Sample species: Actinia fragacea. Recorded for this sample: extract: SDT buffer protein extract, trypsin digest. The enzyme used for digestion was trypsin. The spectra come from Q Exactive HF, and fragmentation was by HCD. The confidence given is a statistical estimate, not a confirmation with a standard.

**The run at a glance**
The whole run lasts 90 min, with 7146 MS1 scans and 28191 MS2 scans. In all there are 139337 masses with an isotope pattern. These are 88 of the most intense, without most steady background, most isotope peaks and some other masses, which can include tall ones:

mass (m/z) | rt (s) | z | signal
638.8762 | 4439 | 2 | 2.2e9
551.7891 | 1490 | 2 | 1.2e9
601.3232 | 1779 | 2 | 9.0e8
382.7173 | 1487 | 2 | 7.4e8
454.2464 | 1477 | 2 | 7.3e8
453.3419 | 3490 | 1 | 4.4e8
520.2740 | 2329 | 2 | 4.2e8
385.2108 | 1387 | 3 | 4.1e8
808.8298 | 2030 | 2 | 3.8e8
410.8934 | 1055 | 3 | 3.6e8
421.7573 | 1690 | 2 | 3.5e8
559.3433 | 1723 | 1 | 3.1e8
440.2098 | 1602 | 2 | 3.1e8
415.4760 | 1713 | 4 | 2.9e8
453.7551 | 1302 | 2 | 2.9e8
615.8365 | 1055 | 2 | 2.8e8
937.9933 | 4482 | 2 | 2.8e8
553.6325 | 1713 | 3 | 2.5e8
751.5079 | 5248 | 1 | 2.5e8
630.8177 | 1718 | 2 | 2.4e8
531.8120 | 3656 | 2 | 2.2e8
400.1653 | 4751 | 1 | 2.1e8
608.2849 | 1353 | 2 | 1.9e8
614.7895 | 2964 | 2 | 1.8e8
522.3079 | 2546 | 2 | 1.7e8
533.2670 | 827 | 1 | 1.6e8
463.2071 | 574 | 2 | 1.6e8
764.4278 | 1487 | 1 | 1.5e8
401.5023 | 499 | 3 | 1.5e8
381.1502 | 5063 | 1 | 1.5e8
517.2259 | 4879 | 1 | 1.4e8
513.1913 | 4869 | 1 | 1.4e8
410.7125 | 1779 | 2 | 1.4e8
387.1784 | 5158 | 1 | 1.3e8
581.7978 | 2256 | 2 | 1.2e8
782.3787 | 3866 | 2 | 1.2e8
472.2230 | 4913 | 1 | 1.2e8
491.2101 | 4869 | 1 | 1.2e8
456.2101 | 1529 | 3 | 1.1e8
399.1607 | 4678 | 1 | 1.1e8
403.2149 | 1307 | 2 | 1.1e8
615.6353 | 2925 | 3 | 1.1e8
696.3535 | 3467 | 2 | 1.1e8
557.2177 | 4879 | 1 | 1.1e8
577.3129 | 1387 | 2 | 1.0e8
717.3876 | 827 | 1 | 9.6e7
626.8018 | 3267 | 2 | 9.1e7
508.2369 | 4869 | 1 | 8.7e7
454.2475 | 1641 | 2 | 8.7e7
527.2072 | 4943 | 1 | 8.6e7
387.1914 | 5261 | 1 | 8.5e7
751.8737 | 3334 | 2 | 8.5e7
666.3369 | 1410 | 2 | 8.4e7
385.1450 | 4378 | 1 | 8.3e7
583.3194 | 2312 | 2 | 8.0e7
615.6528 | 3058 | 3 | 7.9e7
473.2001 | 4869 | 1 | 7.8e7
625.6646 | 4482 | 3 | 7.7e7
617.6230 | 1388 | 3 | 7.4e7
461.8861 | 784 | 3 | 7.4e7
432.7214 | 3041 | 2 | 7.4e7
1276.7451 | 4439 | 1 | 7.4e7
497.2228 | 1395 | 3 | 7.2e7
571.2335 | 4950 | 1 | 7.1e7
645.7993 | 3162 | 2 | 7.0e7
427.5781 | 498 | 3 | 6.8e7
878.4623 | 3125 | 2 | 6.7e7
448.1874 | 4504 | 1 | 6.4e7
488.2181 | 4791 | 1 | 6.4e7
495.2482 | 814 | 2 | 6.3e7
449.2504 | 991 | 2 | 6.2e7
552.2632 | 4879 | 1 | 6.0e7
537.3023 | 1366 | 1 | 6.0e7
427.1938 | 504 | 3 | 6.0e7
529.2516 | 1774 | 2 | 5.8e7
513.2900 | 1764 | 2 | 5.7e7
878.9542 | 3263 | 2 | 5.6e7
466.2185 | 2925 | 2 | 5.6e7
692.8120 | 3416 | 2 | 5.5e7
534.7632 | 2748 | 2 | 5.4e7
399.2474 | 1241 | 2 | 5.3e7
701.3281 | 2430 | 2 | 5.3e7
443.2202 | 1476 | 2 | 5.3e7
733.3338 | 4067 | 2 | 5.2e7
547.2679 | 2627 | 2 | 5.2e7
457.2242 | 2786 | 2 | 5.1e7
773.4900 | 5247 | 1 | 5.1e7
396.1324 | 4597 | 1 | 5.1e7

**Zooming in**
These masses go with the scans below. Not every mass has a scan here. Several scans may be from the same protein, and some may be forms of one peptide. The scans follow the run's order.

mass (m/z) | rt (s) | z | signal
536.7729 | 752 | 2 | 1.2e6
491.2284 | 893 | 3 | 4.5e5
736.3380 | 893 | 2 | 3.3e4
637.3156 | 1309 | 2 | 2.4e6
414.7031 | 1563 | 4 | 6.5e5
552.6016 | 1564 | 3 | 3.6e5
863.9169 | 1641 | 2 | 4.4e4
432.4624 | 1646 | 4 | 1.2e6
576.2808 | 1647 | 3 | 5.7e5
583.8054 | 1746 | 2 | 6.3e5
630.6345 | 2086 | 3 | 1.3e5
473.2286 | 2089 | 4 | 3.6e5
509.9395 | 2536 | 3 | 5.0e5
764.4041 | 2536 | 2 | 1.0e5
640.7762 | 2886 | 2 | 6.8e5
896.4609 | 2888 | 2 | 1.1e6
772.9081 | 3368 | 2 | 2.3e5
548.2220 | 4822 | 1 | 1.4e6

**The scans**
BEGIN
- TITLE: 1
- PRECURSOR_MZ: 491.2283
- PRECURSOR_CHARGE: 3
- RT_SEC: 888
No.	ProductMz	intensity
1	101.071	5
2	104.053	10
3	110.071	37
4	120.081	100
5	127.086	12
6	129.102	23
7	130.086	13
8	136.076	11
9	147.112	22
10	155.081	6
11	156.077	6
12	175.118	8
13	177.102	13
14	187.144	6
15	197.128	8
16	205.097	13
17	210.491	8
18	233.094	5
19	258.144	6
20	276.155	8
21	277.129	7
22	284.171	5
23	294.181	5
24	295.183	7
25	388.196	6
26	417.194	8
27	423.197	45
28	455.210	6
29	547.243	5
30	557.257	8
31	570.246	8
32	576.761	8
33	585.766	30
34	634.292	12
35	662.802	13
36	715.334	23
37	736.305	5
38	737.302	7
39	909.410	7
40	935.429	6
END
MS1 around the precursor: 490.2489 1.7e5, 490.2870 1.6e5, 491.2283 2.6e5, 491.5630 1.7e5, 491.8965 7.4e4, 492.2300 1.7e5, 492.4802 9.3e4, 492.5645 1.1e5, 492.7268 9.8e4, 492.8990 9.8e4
Ions assigned:
110.071 H immonium
120.081 F immonium
127.086 internal GP-CO
129.102 y1-H2O
130.086 y1-NH3
147.112 y1
155.081 internal GP
177.102 a2
205.097 b2
284.171 y2
423.197 y13+++
455.210 y9++
557.257 y11++
576.761 y12-H2O++
585.766 y12++
634.292 y13++
662.802 y14++
715.334 y7
909.410 y9
Proposed sequence: FGPGGFGHGGTESHK (99%)
Source protein: Cysteine-rich protein 2-like (LOC116297631, A0A6P8I2K4, Actinia tenebrosa)

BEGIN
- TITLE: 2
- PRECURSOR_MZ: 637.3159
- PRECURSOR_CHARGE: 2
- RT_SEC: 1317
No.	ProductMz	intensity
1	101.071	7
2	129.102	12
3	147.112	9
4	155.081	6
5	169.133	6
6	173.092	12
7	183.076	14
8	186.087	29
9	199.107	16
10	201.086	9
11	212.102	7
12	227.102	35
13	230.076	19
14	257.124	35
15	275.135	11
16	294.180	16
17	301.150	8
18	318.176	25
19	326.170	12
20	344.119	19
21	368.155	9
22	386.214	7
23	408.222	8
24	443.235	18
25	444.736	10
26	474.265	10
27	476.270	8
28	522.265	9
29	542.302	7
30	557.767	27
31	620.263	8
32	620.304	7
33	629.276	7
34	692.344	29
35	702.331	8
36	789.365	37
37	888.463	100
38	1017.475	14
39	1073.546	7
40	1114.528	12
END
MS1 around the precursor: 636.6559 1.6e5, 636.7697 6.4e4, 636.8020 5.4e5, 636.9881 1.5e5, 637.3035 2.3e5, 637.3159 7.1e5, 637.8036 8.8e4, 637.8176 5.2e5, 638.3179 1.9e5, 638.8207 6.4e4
Ions assigned:
101.071 Q immonium
129.102 y1-H2O
147.112 y1
173.092 a2
183.076 b2-H2O
201.086 b2
257.124 internal AGQ
368.155 b4-H2O
444.736 y8++
476.270 y4
629.276 internal PVSESE
692.344 y6
888.463 y8
1073.546 y10
Proposed sequence: EAGQPVSESELK (90%)
Source protein: Calmodulin-like (LOC116300054, A0A6P8IDX1, Actinia tenebrosa)

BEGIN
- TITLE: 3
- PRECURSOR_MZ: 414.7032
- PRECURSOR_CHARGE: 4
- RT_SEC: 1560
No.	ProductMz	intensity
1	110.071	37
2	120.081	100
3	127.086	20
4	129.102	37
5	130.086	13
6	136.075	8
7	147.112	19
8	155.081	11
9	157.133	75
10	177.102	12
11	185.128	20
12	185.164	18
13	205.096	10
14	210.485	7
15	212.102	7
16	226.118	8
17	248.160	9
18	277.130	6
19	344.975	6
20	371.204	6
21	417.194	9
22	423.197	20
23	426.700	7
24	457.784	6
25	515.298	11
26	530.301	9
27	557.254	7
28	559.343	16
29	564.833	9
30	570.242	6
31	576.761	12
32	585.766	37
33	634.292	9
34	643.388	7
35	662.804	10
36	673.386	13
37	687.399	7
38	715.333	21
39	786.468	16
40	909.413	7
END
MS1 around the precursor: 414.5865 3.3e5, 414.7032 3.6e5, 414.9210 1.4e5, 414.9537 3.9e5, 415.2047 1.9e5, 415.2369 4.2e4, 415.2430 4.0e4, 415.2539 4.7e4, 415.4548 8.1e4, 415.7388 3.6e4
Relative to scan 1, the neutral mass is about 184.12 Da heavier. The peaks in common include that scan's y1, y7, y9, y11++, y12++, y13++, y13+++ and y14++.
Ions assigned:
110.071 H immonium
120.081 F immonium
127.086 internal GP-CO
129.102 y1-H2O
130.086 y1-NH3
147.112 y1
155.081 internal GP
157.133 a2
177.102 y3-H2O++
185.128 b2
205.096 internal FG
212.102 internal GPG
371.204 y3
423.197 y13+++
426.700 y8++
557.254 y11++
576.761 y12-H2O++
585.766 y12++
634.292 y13++
662.804 y14++
715.333 y7
909.413 y9
Proposed sequence: ALFGPGGFGHGGTESHK (99%)
Source protein: Cysteine-rich protein 2-like (LOC116297631, A0A6P8I2K4, Actinia tenebrosa)

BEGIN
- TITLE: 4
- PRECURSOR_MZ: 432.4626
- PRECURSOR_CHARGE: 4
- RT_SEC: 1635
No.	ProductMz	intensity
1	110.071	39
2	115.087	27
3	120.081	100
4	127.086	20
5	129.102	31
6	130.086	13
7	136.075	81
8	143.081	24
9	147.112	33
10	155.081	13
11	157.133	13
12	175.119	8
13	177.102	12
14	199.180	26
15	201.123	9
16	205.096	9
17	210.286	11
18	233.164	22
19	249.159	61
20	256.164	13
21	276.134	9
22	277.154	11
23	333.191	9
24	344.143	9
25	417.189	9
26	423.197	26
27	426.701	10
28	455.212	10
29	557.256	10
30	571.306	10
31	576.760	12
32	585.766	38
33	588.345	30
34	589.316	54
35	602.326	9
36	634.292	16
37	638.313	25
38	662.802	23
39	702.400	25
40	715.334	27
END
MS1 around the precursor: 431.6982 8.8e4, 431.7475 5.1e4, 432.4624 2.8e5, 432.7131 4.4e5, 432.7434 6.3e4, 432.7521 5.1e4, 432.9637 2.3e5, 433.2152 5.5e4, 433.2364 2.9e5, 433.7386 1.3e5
Compared with scan 3, this peptide measures about 71.04 Da heavier. Recurring here: that scan's y1, y7, y8++, y11++, y12++, y13++, y13+++ and y14++. Moved by the same mass: that scan's b2 to 256.164 (b3 here).
Ions assigned:
110.071 H immonium
115.087 a2
120.081 F immonium
127.086 internal GP-CO
129.102 y1-H2O
130.086 y1-NH3
143.081 b2
147.112 y1
155.081 internal GP
177.102 y3-H2O++
205.096 internal FG
256.164 b3
423.197 y13+++
426.701 y8++
455.212 y9++
557.256 y11++
576.760 y12-H2O++
585.766 y12++
634.292 y13++
662.802 y14++
715.334 y7
Proposed sequence: AALFGPGGFGHGGTESHK (99%)
Source protein: Cysteine-rich protein 2-like (LOC116297631, A0A6P8I2K4, Actinia tenebrosa)

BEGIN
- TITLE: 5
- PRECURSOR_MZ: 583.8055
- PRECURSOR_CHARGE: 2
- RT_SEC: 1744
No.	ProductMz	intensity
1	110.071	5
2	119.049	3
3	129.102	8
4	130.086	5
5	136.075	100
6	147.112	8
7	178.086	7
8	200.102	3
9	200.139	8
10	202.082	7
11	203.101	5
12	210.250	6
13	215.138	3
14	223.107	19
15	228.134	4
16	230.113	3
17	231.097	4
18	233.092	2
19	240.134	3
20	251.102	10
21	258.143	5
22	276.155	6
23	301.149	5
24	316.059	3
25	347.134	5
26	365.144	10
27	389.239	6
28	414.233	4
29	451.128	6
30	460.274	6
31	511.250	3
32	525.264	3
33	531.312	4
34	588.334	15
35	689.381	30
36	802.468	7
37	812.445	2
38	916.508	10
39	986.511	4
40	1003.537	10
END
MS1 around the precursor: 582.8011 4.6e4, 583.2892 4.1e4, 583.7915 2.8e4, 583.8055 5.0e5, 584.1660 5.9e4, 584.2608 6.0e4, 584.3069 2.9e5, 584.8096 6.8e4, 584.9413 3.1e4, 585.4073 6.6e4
Ions assigned:
129.102 y1-H2O
130.086 y1-NH3
136.075 Y immonium
147.112 y1
200.102 internal GAA
200.139 internal NL-CO
202.082 internal SN
215.138 internal LT
223.107 a2
228.134 internal NL
230.113 internal TGA
233.092 b2-H2O
251.102 b2
258.143 y2-H2O
276.155 y2
301.149 internal TGAA
347.134 b3-H2O
365.144 b3
389.239 y3
460.274 y4
531.312 y5
588.334 y6
689.381 y7
802.468 y8
916.508 y9
986.511 y10-NH3
1003.537 y10
Proposed sequence: YSNLTGAALEK (99%)
Source protein: Calmodulin-like (LOC116300054, A0A6P8IDX1, Actinia tenebrosa)

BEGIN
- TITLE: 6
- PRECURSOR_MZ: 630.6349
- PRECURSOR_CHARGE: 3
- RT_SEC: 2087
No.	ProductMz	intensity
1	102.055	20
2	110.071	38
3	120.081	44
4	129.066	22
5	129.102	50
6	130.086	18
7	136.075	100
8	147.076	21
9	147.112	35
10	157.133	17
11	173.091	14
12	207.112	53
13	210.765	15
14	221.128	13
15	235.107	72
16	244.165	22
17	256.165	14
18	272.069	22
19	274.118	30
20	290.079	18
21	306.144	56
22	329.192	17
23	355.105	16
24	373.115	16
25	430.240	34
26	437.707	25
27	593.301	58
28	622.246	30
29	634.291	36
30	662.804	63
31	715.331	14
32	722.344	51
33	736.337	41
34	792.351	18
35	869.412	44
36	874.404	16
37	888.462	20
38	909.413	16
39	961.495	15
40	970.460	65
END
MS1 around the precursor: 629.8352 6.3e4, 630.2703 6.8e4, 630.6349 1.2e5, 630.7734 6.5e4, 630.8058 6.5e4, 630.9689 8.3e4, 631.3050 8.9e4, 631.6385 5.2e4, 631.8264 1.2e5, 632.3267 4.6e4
Compared with scan 4, the neutral mass is about 163.06 Da heavier. The peaks in common include that scan's y1, y7, y13++ and y14++. Moved by the same mass: that scan's b2 to 306.144 (b3 here).
Ions assigned:
102.055 E immonium
110.071 H immonium
120.081 F immonium
129.102 y1-H2O
130.086 y1-NH3
136.075 Y immonium
147.112 y1
207.112 a2
235.107 b2
256.165 internal AAL
306.144 b3
634.291 y13++
662.804 y14++
715.331 y7
736.337 y15++
909.413 y9
Proposed sequence: YAALFGPGGFGHGGTESHK (90%)
Source protein: Cysteine-rich protein 2-like (LOC116297631, A0A6P8I2K4, Actinia tenebrosa)

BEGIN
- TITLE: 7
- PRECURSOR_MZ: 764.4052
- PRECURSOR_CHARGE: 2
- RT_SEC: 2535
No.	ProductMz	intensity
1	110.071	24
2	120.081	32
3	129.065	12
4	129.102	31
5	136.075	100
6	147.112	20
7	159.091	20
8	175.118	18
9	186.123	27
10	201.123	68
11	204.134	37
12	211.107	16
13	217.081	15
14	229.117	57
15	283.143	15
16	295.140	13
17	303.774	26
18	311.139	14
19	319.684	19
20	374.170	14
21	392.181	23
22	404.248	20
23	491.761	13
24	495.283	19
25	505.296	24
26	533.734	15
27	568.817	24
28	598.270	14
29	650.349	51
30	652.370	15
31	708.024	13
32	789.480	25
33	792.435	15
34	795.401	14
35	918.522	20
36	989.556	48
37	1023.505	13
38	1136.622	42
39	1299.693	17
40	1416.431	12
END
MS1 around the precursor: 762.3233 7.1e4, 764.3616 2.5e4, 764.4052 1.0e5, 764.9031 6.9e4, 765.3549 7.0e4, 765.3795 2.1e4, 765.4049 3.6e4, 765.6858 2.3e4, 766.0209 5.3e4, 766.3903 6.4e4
Ions assigned:
120.081 F immonium
129.102 y1-H2O
136.075 Y immonium
147.112 y1
186.123 y2-H2O
201.123 a2
204.134 y2
211.107 b2-H2O
229.117 b2
283.143 internal YF-CO
311.139 internal YF
374.170 b3-H2O
392.181 b3
404.248 y4
495.283 y9++
505.296 y5
568.817 y10++
650.349 y11++
789.480 y7
918.522 y8
989.556 y9
1023.505 b8
1136.622 y10
1299.693 y11
Proposed sequence: EVYFAEK[+57.0215]VTSLGK (75%)
Source protein: Cysteine-rich protein 2-like (LOC116297631, A0A6P8I2K4, Actinia tenebrosa), if the peptide is right

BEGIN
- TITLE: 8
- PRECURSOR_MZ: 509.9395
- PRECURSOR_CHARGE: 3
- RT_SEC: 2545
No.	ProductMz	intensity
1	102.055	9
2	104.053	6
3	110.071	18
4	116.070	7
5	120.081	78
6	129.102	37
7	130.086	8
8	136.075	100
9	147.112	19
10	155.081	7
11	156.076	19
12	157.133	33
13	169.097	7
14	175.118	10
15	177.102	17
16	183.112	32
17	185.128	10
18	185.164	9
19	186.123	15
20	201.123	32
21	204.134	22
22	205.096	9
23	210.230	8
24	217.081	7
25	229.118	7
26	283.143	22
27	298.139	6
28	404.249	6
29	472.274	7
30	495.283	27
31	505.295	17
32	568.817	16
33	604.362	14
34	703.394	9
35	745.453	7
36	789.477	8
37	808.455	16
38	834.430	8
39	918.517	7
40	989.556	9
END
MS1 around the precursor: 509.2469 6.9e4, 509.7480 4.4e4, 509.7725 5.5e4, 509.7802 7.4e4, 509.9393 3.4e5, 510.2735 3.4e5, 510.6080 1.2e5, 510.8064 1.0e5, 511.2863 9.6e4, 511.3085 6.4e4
Ions assigned:
102.055 a1
120.081 F immonium
129.102 y1-H2O
130.086 y1-NH3
136.075 Y immonium
147.112 y1
186.123 y2-H2O
201.123 a2
204.134 y2
229.118 b2
404.249 y4
495.283 y9++
505.295 y5
568.817 y10++
604.362 y6
789.477 y7
918.517 y8
989.556 y9
Proposed sequence: EVYFAEK[+57.0215]VTSLGK (90%)
Source protein: Cysteine-rich protein 2-like (LOC116297631, A0A6P8I2K4, Actinia tenebrosa)

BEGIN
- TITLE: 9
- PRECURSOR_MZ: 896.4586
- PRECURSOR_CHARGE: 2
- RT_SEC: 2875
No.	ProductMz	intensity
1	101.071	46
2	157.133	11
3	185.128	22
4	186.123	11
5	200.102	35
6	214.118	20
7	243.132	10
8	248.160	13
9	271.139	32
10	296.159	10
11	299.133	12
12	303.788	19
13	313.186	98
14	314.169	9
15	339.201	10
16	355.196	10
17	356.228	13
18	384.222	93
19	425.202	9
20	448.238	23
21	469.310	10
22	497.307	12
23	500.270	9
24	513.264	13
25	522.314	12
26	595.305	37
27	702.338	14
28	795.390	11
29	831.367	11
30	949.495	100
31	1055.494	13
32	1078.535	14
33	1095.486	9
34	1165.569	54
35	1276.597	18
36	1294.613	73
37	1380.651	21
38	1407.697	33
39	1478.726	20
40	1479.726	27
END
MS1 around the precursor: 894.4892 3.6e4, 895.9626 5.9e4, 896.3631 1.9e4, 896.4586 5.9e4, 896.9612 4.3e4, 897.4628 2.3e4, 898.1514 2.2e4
Ions assigned:
101.071 Q immonium
157.133 a2
185.128 b2
186.123 internal NV-CO
200.102 internal AQ
214.118 internal NV
243.132 internal LE
271.139 internal AQA
296.159 b3-NH3
313.186 b3
314.169 internal ALE
356.228 a4
384.222 b4
469.310 a5
497.307 b5
795.390 y13-NH3++
1165.569 y9
1276.597 y10-H2O
1294.613 y10
1407.697 y11
1478.726 y12
1479.726 y12 isotope
Proposed sequence: LAQALEMENVM[+15.9949]LEKR at M+1 (70%); or LAQALEM[+15.9949]ENVMLEKR at M+1 (15%)
The site of the modification is ambiguous.
Source protein: Uncharacterized protein LOC116306087 (LOC116306087, A0A6P8J2X4, Actinia tenebrosa)

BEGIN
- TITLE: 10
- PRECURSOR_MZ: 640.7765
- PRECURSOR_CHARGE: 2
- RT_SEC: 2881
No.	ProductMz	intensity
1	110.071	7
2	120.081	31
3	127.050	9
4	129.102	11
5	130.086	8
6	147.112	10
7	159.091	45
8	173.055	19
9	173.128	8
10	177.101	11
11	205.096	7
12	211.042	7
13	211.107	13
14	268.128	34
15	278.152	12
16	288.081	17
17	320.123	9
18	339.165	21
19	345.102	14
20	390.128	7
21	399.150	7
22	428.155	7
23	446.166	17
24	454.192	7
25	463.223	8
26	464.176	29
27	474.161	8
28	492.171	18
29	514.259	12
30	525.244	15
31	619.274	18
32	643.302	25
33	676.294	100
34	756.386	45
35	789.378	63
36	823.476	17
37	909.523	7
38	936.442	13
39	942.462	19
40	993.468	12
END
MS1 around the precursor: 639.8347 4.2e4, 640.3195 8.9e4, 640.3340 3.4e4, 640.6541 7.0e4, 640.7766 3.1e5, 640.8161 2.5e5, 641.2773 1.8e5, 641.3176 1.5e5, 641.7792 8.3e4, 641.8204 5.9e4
Ions assigned:
120.081 F immonium
129.102 y1-H2O
130.086 y1-NH3
147.112 y1
173.055 b2
177.101 internal GF-CO
205.096 internal GF
278.152 y2
288.081 b3
320.123 internal DGF
345.102 b4
399.150 internal GPDE
464.176 a5
474.161 b5-H2O
492.171 b5
619.274 y5
676.294 y6
789.378 y7
936.442 y8
993.468 y9
Proposed sequence: N[+0.9840]GDGFIGPDEMK (98%)
Source protein: Calmodulin-like (LOC116300054, A0A6P8IDX1, Actinia tenebrosa)

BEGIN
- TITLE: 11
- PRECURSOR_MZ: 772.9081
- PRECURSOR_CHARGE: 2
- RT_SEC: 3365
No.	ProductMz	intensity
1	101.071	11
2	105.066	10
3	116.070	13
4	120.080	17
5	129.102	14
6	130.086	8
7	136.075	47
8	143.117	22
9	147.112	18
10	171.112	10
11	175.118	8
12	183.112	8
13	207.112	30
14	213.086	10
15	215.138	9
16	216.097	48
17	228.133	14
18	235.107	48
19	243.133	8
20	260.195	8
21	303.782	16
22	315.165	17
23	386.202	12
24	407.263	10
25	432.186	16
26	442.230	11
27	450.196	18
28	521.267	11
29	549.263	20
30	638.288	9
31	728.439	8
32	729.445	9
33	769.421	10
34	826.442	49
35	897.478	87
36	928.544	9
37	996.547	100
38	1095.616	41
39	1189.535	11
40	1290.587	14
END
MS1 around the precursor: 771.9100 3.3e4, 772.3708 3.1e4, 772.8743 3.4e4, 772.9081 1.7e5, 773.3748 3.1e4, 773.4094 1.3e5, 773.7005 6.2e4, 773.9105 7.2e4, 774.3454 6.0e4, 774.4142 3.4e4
Ions assigned:
101.071 Q immonium
120.080 F immonium
129.102 y1-H2O
130.086 y1-NH3
136.075 Y immonium
143.117 internal VA-CO
147.112 y1
171.112 internal VA
207.112 a2
216.097 internal SQ
228.133 internal QV
235.107 b2
260.195 y2
315.165 internal SQV
386.202 internal ASQV
407.263 y3
432.186 b4-H2O
450.196 b4
521.267 a5
549.263 b5
769.421 y6
826.442 y7
897.478 y8
996.547 y9
1095.616 y10
Proposed sequence: YASQVVAGTNFFIK (99%)
Source protein: Cystatin-B-like (LOC116289937, A0A6P8HAV4, Actinia tenebrosa)

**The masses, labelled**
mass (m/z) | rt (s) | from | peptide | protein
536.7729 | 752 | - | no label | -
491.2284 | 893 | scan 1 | FGPGGFGHGGTESHK | Cysteine-rich protein 2-like (A0A6P8I2K4)
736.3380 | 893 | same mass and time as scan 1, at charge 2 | FGPGGFGHGGTESHK | Cysteine-rich protein 2-like (A0A6P8I2K4)
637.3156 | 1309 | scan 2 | EAGQPVSESELK | Calmodulin-like (A0A6P8IDX1)
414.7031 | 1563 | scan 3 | ALFGPGGFGHGGTESHK | Cysteine-rich protein 2-like (A0A6P8I2K4)
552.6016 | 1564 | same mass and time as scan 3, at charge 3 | ALFGPGGFGHGGTESHK | Cysteine-rich protein 2-like (A0A6P8I2K4)
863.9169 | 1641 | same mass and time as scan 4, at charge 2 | AALFGPGGFGHGGTESHK | Cysteine-rich protein 2-like (A0A6P8I2K4)
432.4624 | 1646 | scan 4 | AALFGPGGFGHGGTESHK | Cysteine-rich protein 2-like (A0A6P8I2K4)
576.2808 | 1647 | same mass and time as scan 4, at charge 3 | AALFGPGGFGHGGTESHK | Cysteine-rich protein 2-like (A0A6P8I2K4)
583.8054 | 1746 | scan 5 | YSNLTGAALEK | Calmodulin-like (A0A6P8IDX1)
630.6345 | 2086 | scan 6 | YAALFGPGGFGHGGTESHK | Cysteine-rich protein 2-like (A0A6P8I2K4)
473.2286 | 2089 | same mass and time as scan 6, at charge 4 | YAALFGPGGFGHGGTESHK | Cysteine-rich protein 2-like (A0A6P8I2K4)
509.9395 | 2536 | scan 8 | EVYFAEK[+57.0215]VTSLGK | Cysteine-rich protein 2-like (A0A6P8I2K4)
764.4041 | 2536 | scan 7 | EVYFAEK[+57.0215]VTSLGK (uncertain) | Cysteine-rich protein 2-like (A0A6P8I2K4), if the peptide is right
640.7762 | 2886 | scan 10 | N[+0.9840]GDGFIGPDEMK | Calmodulin-like (A0A6P8IDX1)
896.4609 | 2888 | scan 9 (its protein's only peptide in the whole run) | LAQALEMENVM[+15.9949]LEKR at M+1 (site uncertain) | Uncharacterized protein LOC116306087 (A0A6P8J2X4) (rests on one peptide)
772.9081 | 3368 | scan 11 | YASQVVAGTNFFIK | Cystatin-B-like (A0A6P8HAV4)
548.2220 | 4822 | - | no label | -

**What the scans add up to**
- Scans 1, 3, 4, 6 and 8: 5 peptides of Cysteine-rich protein 2-like (LOC116297631, A0A6P8I2K4, Actinia tenebrosa). These scans cover residues 91-103 and 138-156 of its 157 residues. Scan 7 may belong here too.
- Scans 2, 5 and 10: 3 peptides of Calmodulin-like (LOC116300054, A0A6P8IDX1, Actinia tenebrosa). These scans cover residues 39-50, 96-107 and 114-124 of its 155 residues.